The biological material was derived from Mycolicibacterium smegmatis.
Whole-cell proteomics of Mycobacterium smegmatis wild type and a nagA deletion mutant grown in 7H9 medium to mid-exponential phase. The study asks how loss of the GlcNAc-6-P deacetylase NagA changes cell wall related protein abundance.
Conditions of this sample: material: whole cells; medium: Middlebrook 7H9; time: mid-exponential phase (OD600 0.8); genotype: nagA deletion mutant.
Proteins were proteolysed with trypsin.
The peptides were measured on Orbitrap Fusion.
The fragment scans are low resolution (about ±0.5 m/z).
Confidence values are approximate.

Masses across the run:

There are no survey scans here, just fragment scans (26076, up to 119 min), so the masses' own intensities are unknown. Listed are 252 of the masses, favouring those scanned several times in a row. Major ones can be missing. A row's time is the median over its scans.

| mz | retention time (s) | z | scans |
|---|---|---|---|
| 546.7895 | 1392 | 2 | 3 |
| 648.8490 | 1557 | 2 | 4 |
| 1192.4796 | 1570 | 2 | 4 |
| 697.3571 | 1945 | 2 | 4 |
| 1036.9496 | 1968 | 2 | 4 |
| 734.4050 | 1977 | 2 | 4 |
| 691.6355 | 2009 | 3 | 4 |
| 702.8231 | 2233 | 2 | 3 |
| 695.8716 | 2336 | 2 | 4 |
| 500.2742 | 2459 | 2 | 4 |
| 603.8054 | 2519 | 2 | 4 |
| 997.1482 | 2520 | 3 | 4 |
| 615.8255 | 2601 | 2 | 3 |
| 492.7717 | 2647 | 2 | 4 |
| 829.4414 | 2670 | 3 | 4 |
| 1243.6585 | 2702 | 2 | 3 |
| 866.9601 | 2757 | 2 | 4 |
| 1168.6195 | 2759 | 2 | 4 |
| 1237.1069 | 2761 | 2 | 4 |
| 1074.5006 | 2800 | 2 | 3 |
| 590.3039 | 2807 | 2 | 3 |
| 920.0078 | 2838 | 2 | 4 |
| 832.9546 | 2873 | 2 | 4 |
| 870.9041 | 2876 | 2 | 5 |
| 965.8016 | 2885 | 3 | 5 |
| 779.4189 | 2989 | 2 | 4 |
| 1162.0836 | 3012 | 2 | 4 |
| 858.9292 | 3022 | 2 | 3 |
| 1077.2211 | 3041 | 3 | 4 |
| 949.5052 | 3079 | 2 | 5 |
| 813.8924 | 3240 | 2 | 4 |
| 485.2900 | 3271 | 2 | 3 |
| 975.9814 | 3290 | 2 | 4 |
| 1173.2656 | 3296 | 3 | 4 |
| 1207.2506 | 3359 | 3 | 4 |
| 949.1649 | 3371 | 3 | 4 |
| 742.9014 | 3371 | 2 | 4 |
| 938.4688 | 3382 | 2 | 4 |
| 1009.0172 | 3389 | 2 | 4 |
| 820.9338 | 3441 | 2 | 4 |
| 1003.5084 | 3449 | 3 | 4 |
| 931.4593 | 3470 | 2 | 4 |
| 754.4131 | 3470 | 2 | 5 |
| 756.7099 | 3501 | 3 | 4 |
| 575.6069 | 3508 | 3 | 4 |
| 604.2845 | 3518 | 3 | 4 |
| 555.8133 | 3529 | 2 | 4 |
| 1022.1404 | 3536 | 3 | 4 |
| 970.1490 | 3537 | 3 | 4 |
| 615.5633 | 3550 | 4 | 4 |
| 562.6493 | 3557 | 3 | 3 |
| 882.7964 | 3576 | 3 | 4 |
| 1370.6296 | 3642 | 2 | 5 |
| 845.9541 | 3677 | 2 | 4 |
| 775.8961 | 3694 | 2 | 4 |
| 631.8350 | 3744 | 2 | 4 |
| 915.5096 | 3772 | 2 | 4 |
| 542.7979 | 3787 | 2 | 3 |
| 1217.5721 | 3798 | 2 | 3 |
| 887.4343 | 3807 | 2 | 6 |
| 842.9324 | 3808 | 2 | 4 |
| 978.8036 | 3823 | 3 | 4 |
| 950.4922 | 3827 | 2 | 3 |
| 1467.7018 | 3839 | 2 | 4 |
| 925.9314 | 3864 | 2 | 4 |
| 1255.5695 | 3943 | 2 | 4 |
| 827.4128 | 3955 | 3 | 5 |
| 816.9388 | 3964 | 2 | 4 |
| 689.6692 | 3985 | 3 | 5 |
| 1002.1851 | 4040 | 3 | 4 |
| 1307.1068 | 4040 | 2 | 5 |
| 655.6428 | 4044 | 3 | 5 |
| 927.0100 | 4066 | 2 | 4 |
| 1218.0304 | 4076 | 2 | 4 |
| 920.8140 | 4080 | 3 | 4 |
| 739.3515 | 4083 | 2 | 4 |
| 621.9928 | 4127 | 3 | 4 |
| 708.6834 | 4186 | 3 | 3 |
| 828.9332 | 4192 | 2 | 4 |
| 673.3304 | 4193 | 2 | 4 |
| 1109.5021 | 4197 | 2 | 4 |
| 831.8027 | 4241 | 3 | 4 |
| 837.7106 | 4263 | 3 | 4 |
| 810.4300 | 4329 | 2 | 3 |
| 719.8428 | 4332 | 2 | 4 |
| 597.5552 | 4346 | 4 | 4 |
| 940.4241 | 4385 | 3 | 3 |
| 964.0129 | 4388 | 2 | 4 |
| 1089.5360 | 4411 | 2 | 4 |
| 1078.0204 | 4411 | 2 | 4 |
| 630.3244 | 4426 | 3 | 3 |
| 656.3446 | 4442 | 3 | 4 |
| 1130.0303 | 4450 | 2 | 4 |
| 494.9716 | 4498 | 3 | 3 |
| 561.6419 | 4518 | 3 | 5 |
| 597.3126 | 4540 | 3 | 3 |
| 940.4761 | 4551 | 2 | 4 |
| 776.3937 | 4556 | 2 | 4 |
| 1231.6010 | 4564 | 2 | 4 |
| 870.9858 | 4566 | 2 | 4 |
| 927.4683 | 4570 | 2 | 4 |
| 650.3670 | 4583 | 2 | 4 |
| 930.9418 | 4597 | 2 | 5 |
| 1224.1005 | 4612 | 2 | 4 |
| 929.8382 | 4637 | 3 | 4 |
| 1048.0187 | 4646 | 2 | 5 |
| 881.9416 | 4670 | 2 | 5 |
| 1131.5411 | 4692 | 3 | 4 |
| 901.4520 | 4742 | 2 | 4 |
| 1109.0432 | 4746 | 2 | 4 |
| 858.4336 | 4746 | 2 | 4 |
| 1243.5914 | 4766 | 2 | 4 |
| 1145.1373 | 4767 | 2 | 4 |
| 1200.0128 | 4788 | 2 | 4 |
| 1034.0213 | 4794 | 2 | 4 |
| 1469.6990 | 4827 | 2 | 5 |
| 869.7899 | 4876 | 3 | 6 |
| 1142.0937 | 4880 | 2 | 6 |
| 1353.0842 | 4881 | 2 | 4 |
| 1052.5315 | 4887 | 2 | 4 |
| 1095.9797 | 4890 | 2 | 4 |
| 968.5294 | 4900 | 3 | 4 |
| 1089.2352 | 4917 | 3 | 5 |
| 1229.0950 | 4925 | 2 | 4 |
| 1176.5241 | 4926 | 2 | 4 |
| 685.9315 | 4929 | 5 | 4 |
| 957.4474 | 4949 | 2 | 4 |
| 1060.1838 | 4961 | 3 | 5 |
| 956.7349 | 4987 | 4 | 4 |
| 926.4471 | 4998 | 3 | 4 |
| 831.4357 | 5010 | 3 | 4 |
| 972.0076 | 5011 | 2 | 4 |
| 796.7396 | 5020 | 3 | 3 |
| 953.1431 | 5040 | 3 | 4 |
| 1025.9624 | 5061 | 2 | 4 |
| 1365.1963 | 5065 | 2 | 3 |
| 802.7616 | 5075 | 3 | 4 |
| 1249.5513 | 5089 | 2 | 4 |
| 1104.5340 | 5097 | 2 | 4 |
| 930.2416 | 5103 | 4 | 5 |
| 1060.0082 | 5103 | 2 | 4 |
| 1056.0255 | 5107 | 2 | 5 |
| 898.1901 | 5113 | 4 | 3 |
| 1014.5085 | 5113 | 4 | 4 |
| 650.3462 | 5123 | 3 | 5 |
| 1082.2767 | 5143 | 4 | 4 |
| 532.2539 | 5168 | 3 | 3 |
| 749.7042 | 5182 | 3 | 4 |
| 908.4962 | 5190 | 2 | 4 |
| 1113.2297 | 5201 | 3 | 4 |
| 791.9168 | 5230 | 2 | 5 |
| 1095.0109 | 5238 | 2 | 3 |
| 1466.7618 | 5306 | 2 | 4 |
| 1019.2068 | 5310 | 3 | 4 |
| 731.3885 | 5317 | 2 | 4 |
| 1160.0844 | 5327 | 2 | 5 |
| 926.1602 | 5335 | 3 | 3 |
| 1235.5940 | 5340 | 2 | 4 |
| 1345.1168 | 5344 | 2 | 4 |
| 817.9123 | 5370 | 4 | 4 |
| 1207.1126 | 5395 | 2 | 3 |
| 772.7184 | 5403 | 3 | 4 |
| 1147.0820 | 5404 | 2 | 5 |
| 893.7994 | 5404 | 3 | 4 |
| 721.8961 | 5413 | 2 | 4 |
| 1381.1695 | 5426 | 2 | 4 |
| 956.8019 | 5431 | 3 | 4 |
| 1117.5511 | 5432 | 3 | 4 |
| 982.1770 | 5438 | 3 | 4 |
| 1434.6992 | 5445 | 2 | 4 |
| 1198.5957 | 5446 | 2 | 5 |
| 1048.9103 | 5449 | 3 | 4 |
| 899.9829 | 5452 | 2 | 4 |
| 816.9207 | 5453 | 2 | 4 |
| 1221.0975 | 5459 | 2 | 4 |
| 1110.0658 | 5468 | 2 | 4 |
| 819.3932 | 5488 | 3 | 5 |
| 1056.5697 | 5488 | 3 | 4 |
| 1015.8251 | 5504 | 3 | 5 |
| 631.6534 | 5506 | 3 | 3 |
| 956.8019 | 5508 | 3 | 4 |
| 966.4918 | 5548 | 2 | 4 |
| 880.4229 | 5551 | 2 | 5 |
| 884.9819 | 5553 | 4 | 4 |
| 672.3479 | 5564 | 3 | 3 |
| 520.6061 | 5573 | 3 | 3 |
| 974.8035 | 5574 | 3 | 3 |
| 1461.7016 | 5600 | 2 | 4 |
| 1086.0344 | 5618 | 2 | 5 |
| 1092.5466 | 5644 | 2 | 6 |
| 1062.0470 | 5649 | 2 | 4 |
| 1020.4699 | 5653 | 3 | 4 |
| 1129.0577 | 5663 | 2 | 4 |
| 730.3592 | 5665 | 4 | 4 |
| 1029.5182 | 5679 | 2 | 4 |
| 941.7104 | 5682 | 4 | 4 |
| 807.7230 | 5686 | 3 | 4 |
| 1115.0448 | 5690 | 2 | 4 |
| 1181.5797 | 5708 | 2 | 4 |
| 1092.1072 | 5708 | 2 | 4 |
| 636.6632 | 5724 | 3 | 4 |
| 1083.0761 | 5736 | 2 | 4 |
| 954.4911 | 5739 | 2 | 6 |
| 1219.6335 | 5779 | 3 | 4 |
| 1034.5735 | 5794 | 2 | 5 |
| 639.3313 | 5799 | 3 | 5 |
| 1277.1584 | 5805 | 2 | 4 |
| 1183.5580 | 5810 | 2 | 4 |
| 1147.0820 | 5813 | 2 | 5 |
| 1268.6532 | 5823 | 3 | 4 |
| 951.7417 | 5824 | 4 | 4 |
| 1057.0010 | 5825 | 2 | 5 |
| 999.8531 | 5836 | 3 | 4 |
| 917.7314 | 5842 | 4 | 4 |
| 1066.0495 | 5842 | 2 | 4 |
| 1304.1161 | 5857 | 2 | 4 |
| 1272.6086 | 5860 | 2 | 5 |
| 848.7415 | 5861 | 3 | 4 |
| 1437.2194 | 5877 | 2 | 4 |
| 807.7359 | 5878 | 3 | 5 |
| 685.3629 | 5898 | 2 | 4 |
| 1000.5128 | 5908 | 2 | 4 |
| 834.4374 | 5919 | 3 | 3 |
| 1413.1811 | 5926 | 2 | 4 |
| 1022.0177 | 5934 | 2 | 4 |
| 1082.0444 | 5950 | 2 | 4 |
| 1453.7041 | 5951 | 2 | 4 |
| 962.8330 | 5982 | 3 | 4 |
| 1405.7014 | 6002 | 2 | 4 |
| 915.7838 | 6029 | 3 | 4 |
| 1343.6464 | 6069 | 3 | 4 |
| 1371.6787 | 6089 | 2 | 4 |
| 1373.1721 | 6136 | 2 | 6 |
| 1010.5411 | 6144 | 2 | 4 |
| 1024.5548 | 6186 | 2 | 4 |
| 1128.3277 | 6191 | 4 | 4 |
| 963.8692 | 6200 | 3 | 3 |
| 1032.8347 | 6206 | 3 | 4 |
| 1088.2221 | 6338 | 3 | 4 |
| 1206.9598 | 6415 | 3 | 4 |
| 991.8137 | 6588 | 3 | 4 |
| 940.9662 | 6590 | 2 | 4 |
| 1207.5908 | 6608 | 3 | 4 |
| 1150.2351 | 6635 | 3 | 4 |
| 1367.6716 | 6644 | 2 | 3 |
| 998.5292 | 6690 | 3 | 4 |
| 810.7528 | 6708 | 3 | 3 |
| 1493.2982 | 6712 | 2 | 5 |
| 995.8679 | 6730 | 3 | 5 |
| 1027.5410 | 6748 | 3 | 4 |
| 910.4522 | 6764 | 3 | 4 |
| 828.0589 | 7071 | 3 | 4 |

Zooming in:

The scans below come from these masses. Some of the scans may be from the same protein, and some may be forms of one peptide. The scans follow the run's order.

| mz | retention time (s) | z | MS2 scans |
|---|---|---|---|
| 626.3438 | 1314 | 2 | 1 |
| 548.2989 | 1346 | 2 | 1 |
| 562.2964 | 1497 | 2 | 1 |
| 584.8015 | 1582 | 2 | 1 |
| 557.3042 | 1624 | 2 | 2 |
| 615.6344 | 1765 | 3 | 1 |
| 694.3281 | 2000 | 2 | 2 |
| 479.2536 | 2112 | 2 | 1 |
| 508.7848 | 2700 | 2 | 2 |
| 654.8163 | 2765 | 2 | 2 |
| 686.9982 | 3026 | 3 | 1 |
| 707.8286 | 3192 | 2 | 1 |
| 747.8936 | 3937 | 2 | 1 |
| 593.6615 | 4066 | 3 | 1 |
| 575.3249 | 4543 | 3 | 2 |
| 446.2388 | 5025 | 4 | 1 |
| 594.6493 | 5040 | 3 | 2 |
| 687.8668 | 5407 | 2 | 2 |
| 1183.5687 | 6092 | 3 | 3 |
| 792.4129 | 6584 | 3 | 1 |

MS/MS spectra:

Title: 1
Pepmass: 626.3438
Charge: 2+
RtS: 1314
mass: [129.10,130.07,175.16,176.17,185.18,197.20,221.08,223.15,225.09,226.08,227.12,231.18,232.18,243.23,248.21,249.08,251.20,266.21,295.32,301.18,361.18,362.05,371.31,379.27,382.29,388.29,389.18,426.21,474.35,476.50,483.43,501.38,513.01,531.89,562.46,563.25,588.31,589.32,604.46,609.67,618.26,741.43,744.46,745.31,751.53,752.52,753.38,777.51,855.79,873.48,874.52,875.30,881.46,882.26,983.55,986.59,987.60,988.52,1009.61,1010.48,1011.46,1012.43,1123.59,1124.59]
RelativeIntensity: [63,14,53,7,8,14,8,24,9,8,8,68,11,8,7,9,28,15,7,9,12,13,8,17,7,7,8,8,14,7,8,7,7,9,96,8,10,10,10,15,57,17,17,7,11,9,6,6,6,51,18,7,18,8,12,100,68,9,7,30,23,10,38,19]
Match: KHLEENLAAAR, 99%
Source protein: Aldo/keto reductase (MSMEI_6546, I7GBI2)
Assigned peaks: y1 at 175.16 | y4 at 388.29 | y5 at 501.38 | y5²⁺ at 251.20 | y7 at 744.46 | y8 at 873.48 | y9 at 986.59 | y10 at 1123.59 | y10²⁺ at 562.46 | b2 at 266.21 | b3 at 379.27 | b6 at 751.53 | y4-NH3 at 371.31 | y5-H2O at 483.43 | b2-H2O at 248.21 | b2-NH3 at 249.08 | b3-H2O at 361.18 | precursor-NH3²⁺ at 618.26 | y7 isotope at 745.31 | y8 isotope at 874.52 | y9 isotope at 987.60 | y10 isotope at 1124.59

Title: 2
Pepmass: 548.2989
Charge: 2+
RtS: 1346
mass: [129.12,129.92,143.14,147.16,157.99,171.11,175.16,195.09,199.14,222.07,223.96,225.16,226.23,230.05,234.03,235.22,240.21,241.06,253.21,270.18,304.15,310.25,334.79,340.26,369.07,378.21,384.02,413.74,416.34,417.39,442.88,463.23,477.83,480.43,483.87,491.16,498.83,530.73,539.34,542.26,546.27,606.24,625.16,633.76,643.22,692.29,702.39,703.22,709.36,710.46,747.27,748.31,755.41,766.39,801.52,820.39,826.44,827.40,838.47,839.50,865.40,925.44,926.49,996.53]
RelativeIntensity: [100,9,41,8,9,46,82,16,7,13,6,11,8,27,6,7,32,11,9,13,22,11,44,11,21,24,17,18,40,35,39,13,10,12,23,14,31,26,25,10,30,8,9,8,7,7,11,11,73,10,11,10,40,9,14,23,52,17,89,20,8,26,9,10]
Match: VAVASHDGLAR, 99%
Source protein: Endo-type 6-aminohexanoate oligomer hydrolase (MSMEG_4908, A0R1X5)
Assigned peaks: y1 at 175.16 | y4 at 416.34 | y6²⁺ at 334.79 | y7 at 755.41 | y7²⁺ at 378.21 | y8 at 826.44 | y8²⁺ at 413.74 | y9 at 925.44 | y9²⁺ at 463.23 | y10 at 996.53 | y10²⁺ at 498.83 | b2 at 171.11 | b3 at 270.18 | a2 at 143.14 | precursor-H2O²⁺ at 539.34 | y8 isotope at 827.40 | y9 isotope at 926.49

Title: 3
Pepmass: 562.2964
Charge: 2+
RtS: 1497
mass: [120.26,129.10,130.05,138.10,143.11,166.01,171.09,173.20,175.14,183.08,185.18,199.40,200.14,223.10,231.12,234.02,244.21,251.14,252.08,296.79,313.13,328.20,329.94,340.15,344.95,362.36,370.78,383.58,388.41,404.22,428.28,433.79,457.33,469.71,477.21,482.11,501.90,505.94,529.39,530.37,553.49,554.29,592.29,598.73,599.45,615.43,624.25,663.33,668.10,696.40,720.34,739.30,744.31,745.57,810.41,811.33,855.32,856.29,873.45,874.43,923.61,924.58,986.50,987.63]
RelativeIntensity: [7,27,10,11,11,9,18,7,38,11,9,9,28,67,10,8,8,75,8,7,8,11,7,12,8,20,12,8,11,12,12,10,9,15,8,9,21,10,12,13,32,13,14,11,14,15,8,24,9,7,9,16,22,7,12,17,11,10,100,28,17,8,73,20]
Compared with scan 1, the neutral mass is about 128.09 Da lighter. Shared peaks include that scan's y1, y7, y8 and y9. Shifted by that mass: that scan's b3 to 251.14 (b2 here).
Match: HLEENLAAAR, 99%
Source protein: Aldo/keto reductase (MSMEI_6546, I7GBI2)
Assigned peaks: y1 at 175.14 | y6 at 615.43 | y7 at 744.31 | y8 at 873.45 | y9 at 986.50 | b2 at 251.14 | a2 at 223.10 | precursor-H2O²⁺ at 553.49 | y8 isotope at 874.43 | y9 isotope at 987.63

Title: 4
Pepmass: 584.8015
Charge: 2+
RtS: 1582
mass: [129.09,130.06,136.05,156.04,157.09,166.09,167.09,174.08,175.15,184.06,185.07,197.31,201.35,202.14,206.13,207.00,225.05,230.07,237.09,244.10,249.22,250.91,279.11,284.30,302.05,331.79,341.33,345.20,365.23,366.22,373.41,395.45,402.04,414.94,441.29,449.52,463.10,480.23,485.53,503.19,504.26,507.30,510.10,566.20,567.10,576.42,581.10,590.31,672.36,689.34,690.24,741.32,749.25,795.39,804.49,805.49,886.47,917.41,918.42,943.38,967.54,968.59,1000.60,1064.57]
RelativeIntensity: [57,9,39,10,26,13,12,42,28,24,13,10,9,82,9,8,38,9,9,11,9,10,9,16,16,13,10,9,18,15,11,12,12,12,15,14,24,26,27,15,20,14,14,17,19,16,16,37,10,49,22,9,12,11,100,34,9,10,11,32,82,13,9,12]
Match: NSYDVSSLKR, 99%
Source protein: Fatty-acid-CoA ligase FadD4 (fadD4, I7G1G2)
Assigned peaks: y1 at 175.15 | y5 at 590.31 | y6 at 689.34 | y6²⁺ at 345.20 | y7 at 804.49 | y8 at 967.54 | b2 at 202.14 | b3 at 365.23 | b4 at 480.23 | y1-H2O at 157.09 | b2-H2O at 184.06 | b4-NH3 at 463.10 | a2 at 174.08 | Y immonium at 136.05 | y6 isotope at 690.24 | y7 isotope at 805.49 | y8 isotope at 968.59

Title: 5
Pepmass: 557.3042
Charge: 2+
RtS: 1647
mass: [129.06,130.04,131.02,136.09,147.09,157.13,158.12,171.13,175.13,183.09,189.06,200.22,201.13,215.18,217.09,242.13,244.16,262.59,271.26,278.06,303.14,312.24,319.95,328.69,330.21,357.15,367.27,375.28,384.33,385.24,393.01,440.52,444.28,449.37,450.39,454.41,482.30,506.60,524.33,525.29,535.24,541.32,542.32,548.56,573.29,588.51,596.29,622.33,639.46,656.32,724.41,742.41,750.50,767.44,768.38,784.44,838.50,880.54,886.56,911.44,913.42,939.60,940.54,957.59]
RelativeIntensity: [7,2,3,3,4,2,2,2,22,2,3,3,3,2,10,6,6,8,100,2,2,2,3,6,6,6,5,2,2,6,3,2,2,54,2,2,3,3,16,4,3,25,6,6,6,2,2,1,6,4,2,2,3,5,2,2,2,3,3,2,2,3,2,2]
Match: TDLQDPIRR, 99%
Source protein: Putative thiosulfate sulfurtransferase (MSMEG_5789, A0R4C9)
Assigned peaks: y1 at 175.13 | y3 at 444.28 | y4 at 541.32 | y4²⁺ at 271.26 | y5 at 656.32 | y5²⁺ at 328.69 | y6 at 784.44 | y7²⁺ at 449.37 | b2 at 217.09 | b3 at 330.21 | b5 at 573.29 | b8 at 939.60 | y4-NH3 at 524.33 | y5-NH3 at 639.46 | y6-NH3 at 767.44 | y7-NH3 at 880.54 | a2 at 189.06 | y4-NH3 isotope at 525.29 | y4 isotope at 542.32 | y6-NH3 isotope at 768.38 | b8 isotope at 940.54

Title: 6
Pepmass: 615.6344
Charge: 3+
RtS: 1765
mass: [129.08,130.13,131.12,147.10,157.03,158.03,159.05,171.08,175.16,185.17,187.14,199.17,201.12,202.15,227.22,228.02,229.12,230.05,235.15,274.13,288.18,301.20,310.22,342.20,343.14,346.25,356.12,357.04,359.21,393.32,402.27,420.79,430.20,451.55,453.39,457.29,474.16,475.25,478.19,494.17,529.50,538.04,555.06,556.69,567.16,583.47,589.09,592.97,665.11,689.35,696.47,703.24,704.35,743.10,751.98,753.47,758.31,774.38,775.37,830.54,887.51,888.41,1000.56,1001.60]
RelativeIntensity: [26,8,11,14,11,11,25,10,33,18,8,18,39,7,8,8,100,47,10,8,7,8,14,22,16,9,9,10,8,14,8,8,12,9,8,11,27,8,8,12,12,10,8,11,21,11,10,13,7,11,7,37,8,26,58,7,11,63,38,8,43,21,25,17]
Match: SAALPGTDTEHRTDFAR, 99%
Source protein: Deoxyguanosinetriphosphate triphosphohydrolase-like protein (dgt, O52199)
Assigned peaks: y1 at 175.16 | y3 at 393.32 | y12²⁺ at 703.24 | y13²⁺ at 751.98 | b2 at 159.05 | y2-NH3 at 229.12 | a2 at 131.12

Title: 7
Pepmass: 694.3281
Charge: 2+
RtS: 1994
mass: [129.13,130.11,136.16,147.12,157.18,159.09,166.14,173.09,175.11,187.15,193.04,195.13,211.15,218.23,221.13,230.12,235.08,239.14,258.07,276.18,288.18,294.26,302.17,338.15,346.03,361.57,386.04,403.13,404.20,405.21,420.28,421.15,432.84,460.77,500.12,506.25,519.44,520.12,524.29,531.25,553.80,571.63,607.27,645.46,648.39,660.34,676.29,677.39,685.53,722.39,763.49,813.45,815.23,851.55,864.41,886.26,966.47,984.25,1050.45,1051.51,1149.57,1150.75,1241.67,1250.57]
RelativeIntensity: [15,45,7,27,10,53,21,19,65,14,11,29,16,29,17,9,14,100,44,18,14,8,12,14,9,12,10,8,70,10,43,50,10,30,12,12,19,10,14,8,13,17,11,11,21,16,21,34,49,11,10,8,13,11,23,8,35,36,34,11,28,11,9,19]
Match: HTVSVTDEDWAK, 99%
Source protein: Short-chain dehydrogenase/reductase SDR (MSMEI_4257, I7FPS4)
Assigned peaks: y1 at 147.12 | y2 at 218.23 | y3 at 404.20 | y4 at 519.44 | y5 at 648.39 | y6 at 763.49 | y7 at 864.41 | y7²⁺ at 432.84 | y9 at 1050.45 | y10 at 1149.57 | y11 at 1250.57 | b2 at 239.14 | b3 at 338.15 | b5 at 524.29 | b9 at 984.25 | b11 at 1241.67 | y1-H2O at 129.13 | y1-NH3 at 130.11 | b2-H2O at 221.13 | b5-H2O at 506.25 | b6-H2O at 607.27 | b7-H2O at 722.39 | b8-H2O at 851.55 | b9-H2O at 966.47 | a2 at 211.15 | precursor-H2O²⁺ at 685.53 | W immonium at 159.09 | y3 isotope at 405.21 | y9 isotope at 1051.51 | y10 isotope at 1150.75

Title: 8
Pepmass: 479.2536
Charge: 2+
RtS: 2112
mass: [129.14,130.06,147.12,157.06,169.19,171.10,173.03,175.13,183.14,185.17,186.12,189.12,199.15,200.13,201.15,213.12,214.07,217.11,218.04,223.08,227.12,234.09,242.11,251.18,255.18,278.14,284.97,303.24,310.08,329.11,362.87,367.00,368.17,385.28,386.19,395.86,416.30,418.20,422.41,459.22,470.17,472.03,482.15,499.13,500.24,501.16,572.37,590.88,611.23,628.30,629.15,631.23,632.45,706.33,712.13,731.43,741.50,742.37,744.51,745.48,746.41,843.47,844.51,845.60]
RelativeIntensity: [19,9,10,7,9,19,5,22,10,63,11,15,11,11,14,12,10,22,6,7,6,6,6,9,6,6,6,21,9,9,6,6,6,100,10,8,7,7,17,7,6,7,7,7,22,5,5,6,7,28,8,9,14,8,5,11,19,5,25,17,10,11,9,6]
Against scan 5, this peptide measures about 156.10 Da lighter. The peaks in common include scan 5's b2 and y1. Shifted by that mass: scan 5's y4 to 385.28 (y3 here), y5 to 500.24 (y4 here), y6 to 628.30 (y5 here).
Match: TDLQDPIR, 99%
Source protein: Putative thiosulfate sulfurtransferase (MSMEG_5789, A0R4C9)
Assigned peaks: y1 at 175.13 | y3 at 385.28 | y4 at 500.24 | y5 at 628.30 | y6 at 741.50 | b2 at 217.11 | y1-H2O at 157.06 | y5-NH3 at 611.23 | b2-H2O at 199.15 | a2 at 189.12 | y3 isotope at 386.19 | y4 isotope at 501.16 | y5 isotope at 629.15 | y6 isotope at 742.37

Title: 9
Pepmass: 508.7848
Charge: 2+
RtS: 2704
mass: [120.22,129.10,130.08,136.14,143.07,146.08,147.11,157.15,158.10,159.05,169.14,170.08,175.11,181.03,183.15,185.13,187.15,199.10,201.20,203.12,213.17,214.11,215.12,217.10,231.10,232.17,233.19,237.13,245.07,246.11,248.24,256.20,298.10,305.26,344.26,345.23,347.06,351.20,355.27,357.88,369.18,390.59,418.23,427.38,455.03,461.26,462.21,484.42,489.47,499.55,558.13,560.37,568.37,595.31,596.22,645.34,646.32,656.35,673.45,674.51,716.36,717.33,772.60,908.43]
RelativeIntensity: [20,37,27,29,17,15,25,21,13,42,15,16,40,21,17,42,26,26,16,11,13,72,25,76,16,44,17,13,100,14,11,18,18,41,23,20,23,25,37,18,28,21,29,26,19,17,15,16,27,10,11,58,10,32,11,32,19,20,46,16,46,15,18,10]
Match: DEVIAAIGTK, 99%
Source protein: Putative thiosulfate sulfurtransferase (MSMEG_5789, A0R4C9)
Assigned peaks: y1 at 147.11 | y2 at 248.24 | y3 at 305.26 | y4 at 418.23 | y5 at 489.47 | y6 at 560.37 | y7 at 673.45 | y8 at 772.60 | b2 at 245.07 | b3 at 344.26 | y1-H2O at 129.10 | a2 at 217.10 | y7 isotope at 674.51

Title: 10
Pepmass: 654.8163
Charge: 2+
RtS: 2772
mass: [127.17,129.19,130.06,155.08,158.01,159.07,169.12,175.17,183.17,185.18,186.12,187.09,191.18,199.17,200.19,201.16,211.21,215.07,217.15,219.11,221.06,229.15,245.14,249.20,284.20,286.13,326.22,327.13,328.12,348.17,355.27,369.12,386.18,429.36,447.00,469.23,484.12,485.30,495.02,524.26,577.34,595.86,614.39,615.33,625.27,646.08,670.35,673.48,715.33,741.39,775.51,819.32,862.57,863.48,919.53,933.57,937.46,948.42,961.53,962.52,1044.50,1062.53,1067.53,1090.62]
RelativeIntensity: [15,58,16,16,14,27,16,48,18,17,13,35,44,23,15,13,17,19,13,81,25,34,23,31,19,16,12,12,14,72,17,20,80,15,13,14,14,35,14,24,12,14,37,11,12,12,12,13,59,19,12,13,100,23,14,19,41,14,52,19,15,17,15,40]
Match: M(+15.99)AEVFTEVPGGR, 99%
Source protein: Short-chain dehydrogenase/reductase SDR (MSMEI_4257, I7FPS4)
Assigned peaks: y1 at 175.17 | y4 at 386.18 | y5 at 485.30 | y6 at 614.39 | y7 at 715.33 | y8 at 862.57 | y9 at 961.53 | y10 at 1090.62 | b2 at 219.11 | b3 at 348.17 | a2 at 191.18 | precursor-H2O²⁺ at 646.08 | y6 isotope at 615.33 | y8 isotope at 863.48 | y9 isotope at 962.52

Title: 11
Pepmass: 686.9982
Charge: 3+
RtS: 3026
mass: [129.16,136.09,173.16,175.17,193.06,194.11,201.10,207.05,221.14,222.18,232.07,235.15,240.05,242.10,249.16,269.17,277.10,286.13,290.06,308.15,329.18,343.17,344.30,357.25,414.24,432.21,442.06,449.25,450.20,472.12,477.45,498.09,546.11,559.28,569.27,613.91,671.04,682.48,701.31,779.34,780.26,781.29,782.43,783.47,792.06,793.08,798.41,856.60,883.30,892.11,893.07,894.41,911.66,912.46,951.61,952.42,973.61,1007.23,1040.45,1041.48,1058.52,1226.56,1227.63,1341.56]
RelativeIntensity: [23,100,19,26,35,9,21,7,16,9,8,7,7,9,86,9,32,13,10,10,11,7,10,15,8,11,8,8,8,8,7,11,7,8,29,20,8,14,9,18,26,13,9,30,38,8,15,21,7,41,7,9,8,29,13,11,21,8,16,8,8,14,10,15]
Match: LYAEAGLDGEKETIAYC(+57.02)R, 99%
Source protein: Putative thiosulfate sulfurtransferase (MSMEG_5789, A0R4C9)
Assigned peaks: y1 at 175.17 | y3 at 498.09 | y4 at 569.27 | y5 at 682.48 | y6 at 783.47 | y7 at 912.46 | y8 at 1040.45 | y10 at 1226.56 | y10²⁺ at 613.91 | y11 at 1341.56 | y14²⁺ at 792.06 | y15²⁺ at 856.60 | y16²⁺ at 892.11 | y17²⁺ at 973.61 | b2 at 277.10 | b4 at 477.45 | y7-H2O at 894.41 | a2 at 249.16 | a4 at 449.25 | Y immonium at 136.09 | y8 isotope at 1041.48 | y10 isotope at 1227.63

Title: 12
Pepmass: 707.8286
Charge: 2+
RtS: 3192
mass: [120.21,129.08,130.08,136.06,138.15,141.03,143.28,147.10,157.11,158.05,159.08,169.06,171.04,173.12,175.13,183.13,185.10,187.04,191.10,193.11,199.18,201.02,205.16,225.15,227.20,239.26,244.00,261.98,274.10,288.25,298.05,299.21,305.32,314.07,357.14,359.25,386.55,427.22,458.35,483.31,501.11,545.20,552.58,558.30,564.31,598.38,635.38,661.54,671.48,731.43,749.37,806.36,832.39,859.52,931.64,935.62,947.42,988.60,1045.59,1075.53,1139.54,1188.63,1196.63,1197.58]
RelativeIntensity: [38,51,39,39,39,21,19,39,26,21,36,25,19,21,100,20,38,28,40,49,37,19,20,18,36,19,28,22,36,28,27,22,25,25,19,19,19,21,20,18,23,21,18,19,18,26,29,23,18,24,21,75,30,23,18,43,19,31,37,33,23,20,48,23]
Match: AFGGFEGNAQNFR, 99%
Source protein: Deoxyguanosinetriphosphate triphosphohydrolase-like protein (dgt, O52199)
Assigned peaks: y1 at 175.13 | y4 at 564.31 | y5 at 635.38 | y6 at 749.37 | y7 at 806.36 | y8 at 935.62 | y10 at 1139.54 | y11 at 1196.63 | y1-H2O at 157.11 | y6-H2O at 731.43 | b11-H2O at 1075.53 | a2 at 191.10 | F immonium at 120.21 | y11 isotope at 1197.58

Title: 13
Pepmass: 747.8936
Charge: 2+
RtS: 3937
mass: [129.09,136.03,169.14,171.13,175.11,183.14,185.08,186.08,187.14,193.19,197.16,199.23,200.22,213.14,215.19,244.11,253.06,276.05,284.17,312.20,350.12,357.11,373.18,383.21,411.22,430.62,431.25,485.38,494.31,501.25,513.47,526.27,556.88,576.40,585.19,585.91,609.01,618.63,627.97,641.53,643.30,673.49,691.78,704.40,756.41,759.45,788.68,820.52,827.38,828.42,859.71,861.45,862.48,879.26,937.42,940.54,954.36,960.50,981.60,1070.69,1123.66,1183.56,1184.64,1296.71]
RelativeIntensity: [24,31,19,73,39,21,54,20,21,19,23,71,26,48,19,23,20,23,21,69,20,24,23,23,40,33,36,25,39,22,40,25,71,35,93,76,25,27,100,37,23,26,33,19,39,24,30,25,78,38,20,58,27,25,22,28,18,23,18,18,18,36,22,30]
Match: VVIDQIASYTETR, 99%
Source protein: Deoxyguanosinetriphosphate triphosphohydrolase-like protein (dgt, O52199)
Assigned peaks: y1 at 175.11 | y2 at 276.05 | y6 at 756.41 | y7 at 827.38 | y8 at 940.54 | y10 at 1183.56 | y11 at 1296.71 | b2 at 199.23 | b3 at 312.20 | a2 at 171.13 | a3 at 284.17 | Y immonium at 136.03 | y7 isotope at 828.42 | y10 isotope at 1184.64

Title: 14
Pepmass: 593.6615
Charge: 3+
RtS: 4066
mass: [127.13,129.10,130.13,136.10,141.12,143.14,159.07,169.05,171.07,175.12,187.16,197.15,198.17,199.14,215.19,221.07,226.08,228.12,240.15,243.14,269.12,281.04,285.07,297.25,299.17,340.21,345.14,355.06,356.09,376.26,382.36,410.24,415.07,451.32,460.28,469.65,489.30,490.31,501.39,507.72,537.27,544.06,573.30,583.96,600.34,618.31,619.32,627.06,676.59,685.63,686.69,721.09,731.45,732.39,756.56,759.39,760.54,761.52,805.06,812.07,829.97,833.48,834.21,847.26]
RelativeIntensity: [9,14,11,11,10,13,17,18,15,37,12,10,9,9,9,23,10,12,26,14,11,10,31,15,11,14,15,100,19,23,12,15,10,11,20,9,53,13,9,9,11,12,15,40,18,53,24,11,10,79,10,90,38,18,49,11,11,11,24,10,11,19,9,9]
Match: LGPAAWPPVGRPEYLR, 99%
Source protein: Aldo/keto reductase (MSMEI_6546, I7GBI2)
Assigned peaks: y1 at 175.12 | y3 at 451.32 | y9²⁺ at 544.06 | y11²⁺ at 685.63 | y12²⁺ at 721.09 | y13²⁺ at 756.56 | y14²⁺ at 805.06 | b2 at 171.07 | b5 at 410.24 | b12²⁺ at 600.34 | a2 at 143.14 | a3 at 240.15 | y6 or y15²⁺ at 833.48 | Y immonium at 136.10 | W immonium at 159.07

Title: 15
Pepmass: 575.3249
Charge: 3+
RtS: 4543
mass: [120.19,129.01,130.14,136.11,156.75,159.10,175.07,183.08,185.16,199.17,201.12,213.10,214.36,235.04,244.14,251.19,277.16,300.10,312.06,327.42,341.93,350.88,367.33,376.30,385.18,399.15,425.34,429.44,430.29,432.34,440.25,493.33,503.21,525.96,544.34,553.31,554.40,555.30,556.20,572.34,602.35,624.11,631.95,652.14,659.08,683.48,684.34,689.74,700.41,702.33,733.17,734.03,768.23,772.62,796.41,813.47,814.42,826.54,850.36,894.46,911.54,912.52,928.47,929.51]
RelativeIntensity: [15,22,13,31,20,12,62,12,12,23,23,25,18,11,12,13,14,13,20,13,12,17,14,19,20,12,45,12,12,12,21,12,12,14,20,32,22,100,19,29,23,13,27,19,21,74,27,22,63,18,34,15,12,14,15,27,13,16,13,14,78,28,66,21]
Match: RLGLDQIDLFQLHR, 99%
Source protein: Aldo/keto reductase (MSMEI_6546, I7GBI2)
Assigned peaks: y1 at 175.07 | y2 at 312.06 | y2²⁺ at 156.75 | y3 at 425.34 | y3²⁺ at 213.10 | y4 at 553.31 | y4²⁺ at 277.16 | y5 at 700.41 | y5²⁺ at 350.88 | y6 at 813.47 | y7 at 928.47 | b4 at 440.25 | b5 at 555.30 | b6 at 683.48 | b8 at 911.54 | b7 or y6-NH3 at 796.41 | F immonium at 120.19 | b5 isotope at 556.20 | b6 isotope at 684.34 | y6 isotope at 814.42 | b8 isotope at 912.52 | y7 isotope at 929.51

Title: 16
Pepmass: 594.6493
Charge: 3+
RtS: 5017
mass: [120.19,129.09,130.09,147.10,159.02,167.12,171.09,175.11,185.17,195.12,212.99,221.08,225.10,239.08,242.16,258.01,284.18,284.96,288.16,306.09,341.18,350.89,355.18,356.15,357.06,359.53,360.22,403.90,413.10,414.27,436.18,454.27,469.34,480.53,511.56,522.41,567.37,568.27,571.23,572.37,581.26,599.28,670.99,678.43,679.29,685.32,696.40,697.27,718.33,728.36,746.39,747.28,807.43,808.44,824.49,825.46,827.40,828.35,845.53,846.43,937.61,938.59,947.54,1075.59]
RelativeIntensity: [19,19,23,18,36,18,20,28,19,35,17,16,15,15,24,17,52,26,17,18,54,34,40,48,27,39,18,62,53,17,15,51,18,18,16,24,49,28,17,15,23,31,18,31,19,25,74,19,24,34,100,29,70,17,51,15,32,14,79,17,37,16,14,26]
Match: SSHTWFVLQELLGHK, 99%
Source protein: Putative thiosulfate sulfurtransferase (MSMEG_5789, A0R4C9)
Assigned peaks: y1 at 147.10 | y3 at 341.18 | y3²⁺ at 171.09 | y4 at 454.27 | y5 at 567.37 | y6 at 696.40 | y7 at 824.49 | y8 at 937.61 | y8²⁺ at 469.34 | y11²⁺ at 685.32 | b2 at 175.11 | b5 at 599.28 | b6 at 746.39 | b7 at 845.53 | y1-H2O at 129.09 | y1-NH3 at 130.09 | b5-H2O at 581.26 | b6-H2O at 728.36 | a5 at 571.23 | a6 at 718.33 | y2 or a3 at 284.18 | b4 or y7²⁺ at 413.10 | F immonium at 120.19 | W immonium at 159.02 | y6 isotope at 697.27 | b6 isotope at 747.28 | y7 isotope at 825.46 | b7 isotope at 846.43 | y8 isotope at 938.59

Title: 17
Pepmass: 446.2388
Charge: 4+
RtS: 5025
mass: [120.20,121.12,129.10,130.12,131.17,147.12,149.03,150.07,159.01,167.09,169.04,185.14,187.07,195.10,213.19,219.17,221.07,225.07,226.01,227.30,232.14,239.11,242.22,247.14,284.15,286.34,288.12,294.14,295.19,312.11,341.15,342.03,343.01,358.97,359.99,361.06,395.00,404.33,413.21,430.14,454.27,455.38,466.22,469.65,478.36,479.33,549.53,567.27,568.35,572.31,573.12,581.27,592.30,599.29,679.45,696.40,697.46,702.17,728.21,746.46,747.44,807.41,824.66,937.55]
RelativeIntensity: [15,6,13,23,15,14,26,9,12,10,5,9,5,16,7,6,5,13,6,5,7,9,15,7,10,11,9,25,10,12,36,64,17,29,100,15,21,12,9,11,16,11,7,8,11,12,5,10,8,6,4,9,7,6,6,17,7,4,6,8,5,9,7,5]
Same neutral mass as scan 16, at another charge and at about the same time. Recurring here: scan 16's b5, b6, y1, y3, y4, y5, y6 and y8.
Match: SSHTWFVLQELLGHK, 99%
Source protein: Putative thiosulfate sulfurtransferase (MSMEG_5789, A0R4C9)
Assigned peaks: y1 at 147.12 | y3 at 341.15 | y4 at 454.27 | y5 at 567.27 | y6 at 696.40 | y8 at 937.55 | y10²⁺ at 592.30 | b3 at 312.11 | b4 at 413.21 | b5 at 599.29 | b6 at 746.46 | y1-H2O at 129.10 | y1-NH3 at 130.12 | y6-NH3 at 679.45 | y7-NH3 at 807.41 | b3-H2O at 294.14 | b5-H2O at 581.27 | y2 or a3 at 284.15 | F immonium at 120.20 | W immonium at 159.01 | y6 isotope at 697.46 | b6 isotope at 747.44

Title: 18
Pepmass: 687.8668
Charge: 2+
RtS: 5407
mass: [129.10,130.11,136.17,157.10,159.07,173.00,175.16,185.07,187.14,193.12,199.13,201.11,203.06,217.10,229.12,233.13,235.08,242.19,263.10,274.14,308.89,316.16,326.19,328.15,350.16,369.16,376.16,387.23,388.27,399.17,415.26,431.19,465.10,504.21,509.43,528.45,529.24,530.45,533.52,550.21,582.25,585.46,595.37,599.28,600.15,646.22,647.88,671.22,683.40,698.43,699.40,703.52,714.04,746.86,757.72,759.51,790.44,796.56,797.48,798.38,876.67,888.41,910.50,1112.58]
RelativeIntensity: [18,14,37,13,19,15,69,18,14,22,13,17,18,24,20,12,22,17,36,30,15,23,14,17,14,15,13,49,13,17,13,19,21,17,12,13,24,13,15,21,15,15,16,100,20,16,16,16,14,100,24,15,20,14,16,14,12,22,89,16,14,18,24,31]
Match: FDSDLVVPDLVR, 99%
Source protein: Deoxyguanosinetriphosphate triphosphohydrolase-like protein (dgt, O52199)
Assigned peaks: y1 at 175.16 | y2 at 274.14 | y3 at 387.23 | y5 at 599.28 | y6 at 698.43 | y7 at 797.48 | y7²⁺ at 399.17 | y8 at 910.50 | y10 at 1112.58 | b2 at 263.10 | b3 at 350.16 | b4 at 465.10 | y1-H2O at 157.10 | y3-H2O at 369.16 | y5-NH3 at 582.25 | a2 at 235.08 | a5 at 550.21 | y3 isotope at 388.27 | y5 isotope at 600.15 | y6 isotope at 699.40 | y7 isotope at 798.38

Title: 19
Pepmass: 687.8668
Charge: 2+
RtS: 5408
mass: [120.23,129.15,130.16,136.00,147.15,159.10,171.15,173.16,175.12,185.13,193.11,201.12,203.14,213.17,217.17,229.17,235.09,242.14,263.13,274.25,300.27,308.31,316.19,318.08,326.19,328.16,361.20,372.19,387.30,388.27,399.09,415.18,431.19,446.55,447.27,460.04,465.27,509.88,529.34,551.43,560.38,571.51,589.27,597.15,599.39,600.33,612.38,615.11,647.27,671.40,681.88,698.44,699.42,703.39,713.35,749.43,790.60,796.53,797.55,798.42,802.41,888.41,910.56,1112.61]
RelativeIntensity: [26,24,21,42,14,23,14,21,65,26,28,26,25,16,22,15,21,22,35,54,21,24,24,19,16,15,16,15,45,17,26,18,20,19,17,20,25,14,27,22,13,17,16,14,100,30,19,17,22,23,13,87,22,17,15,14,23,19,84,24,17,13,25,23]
The same precursor as scan 18 and at about the same time. The peaks in common include that scan's y1, y2, y3, y5, y6, y7, y8 and y10.
Match: FDSDLVVPDLVR, 99%
Source protein: Deoxyguanosinetriphosphate triphosphohydrolase-like protein (dgt, O52199)
Assigned peaks: y1 at 175.12 | y2 at 274.25 | y3 at 387.30 | y5 at 599.39 | y6 at 698.44 | y7 at 797.55 | y8 at 910.56 | y10 at 1112.61 | b2 at 263.13 | b4 at 465.27 | a2 at 235.09 | y3 isotope at 388.27 | y5 isotope at 600.33 | y6 isotope at 699.42 | y7 isotope at 798.42

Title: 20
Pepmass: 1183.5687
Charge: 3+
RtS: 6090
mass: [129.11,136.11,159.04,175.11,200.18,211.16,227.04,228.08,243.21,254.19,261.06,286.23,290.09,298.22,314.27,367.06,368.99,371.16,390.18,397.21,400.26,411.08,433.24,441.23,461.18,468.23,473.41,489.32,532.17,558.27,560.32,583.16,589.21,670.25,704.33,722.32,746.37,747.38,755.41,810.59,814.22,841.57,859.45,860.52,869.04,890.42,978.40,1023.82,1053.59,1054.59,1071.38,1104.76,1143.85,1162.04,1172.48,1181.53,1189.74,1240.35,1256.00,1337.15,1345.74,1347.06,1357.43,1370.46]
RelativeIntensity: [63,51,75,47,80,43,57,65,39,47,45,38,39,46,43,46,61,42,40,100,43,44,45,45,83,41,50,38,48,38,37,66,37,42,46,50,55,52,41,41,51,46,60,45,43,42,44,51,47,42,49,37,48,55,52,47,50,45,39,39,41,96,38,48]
Match: YPEAVADLPDTPIDDELDGDLLQYSSGTTGRPK, 90%
Source protein: Fatty-acid-CoA ligase FadD4 (fadD4, I7G1G2)
Assigned peaks: y3 at 400.26 | y5 at 558.27 | y9 at 890.42 | y10 at 1053.59 | y11 at 1181.53 | y25²⁺ at 1345.74 | b2 at 261.06 | b3 at 390.18 | b4 at 461.18 | b5 at 560.32 | b7 at 746.37 | b8 at 859.45 | b11 at 1172.48 | y1-H2O at 129.11 | b10 or b20²⁺ at 1071.38 | Y immonium at 136.11

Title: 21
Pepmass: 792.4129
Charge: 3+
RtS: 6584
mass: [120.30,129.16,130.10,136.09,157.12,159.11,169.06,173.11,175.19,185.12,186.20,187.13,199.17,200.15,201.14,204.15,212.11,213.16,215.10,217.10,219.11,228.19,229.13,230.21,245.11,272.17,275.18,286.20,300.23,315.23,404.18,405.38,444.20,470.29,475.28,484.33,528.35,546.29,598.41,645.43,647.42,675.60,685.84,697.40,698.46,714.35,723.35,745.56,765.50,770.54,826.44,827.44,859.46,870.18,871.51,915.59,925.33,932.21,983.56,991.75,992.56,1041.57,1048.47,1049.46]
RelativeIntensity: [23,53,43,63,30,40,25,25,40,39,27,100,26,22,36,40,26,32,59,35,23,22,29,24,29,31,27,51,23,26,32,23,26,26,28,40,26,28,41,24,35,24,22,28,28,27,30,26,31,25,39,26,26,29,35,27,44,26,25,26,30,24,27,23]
Match: TIAFLASDDAAAVHGAVYIVDAGK, 90%
Source protein: Short-chain dehydrogenase/reductase SDR (MSMEI_4257, I7FPS4)
Assigned peaks: y2 at 204.15 | y3 at 275.18 | y5²⁺ at 245.11 | y7 at 765.50 | y10 at 992.56 | y14²⁺ at 685.84 | y19²⁺ at 915.59 | y21³⁺ at 697.40 | b2 at 215.10 | b3 at 286.20 | b5 at 546.29 | y1-H2O at 129.16 | b5-H2O at 528.35 | a2 at 187.13 | Y immonium at 136.09

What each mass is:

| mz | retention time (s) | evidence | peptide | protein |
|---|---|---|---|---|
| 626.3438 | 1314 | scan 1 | KHLEENLAAAR | Aldo/keto reductase (I7GBI2) |
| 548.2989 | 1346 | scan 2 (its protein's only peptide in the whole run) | VAVASHDGLAR | Endo-type 6-aminohexanoate oligomer hydrolase (A0R1X5) (rests on one peptide) |
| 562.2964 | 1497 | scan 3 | HLEENLAAAR | Aldo/keto reductase (I7GBI2) |
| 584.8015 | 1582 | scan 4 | NSYDVSSLKR | fadD4 |
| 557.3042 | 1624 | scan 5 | TDLQDPIRR | MSMEG_5789 |
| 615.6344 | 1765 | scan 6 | SAALPGTDTEHRTDFAR | dgt |
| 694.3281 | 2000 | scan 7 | HTVSVTDEDWAK | Short-chain dehydrogenase/reductase SDR (I7FPS4) |
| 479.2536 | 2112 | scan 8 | TDLQDPIR | MSMEG_5789 |
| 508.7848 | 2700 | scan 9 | DEVIAAIGTK | MSMEG_5789 |
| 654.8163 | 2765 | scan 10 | M(+15.99)AEVFTEVPGGR | Short-chain dehydrogenase/reductase SDR (I7FPS4) |
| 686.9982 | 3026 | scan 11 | LYAEAGLDGEKETIAYC(+57.02)R | MSMEG_5789 |
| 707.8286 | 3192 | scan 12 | AFGGFEGNAQNFR | dgt |
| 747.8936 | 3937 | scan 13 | VVIDQIASYTETR | dgt |
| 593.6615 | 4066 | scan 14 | LGPAAWPPVGRPEYLR | Aldo/keto reductase (I7GBI2) |
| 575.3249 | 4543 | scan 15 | RLGLDQIDLFQLHR | Aldo/keto reductase (I7GBI2) |
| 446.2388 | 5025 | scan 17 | SSHTWFVLQELLGHK | MSMEG_5789 |
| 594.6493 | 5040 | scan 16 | SSHTWFVLQELLGHK | MSMEG_5789 |
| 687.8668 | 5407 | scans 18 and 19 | FDSDLVVPDLVR | dgt |
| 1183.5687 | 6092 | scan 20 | YPEAVADLPDTPIDDELDGDLLQYSSGTTGRPK | fadD4 |
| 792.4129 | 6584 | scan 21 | TIAFLASDDAAAVHGAVYIVDAGK | Short-chain dehydrogenase/reductase SDR (I7FPS4) |

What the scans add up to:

- Scans 1, 3, 14 and 15: 4 peptides of Aldo/keto reductase (MSMEI_6546, I7GBI2). These scans cover residues 156-171, 180-193 and 320-330 of its 349 residues.
- Scans 4 and 20: 2 peptides of Fatty-acid-CoA ligase FadD4 (fadD4, I7G1G2). These scans cover residues 136-168 and 267-276 of its 504 residues.
- Scans 5, 8, 9, 11, 16 and 17: 5 peptides of Putative thiosulfate sulfurtransferase (MSMEG_5789, A0R4C9). These scans cover residues 49-57, 149-158, 217-234 and 239-253 of its 277 residues.
- Scans 6, 12, 13, 18 and 19: 4 peptides of Deoxyguanosinetriphosphate triphosphohydrolase-like protein (dgt, O52199). These scans cover residues 24-40, 125-137, 325-336 and 402-414 of its 428 residues.
- Scans 7, 10 and 21: 3 peptides of Short-chain dehydrogenase/reductase SDR (MSMEI_4257, I7FPS4). These scans cover residues 43-54, 94-105 and 220-243 of its 246 residues.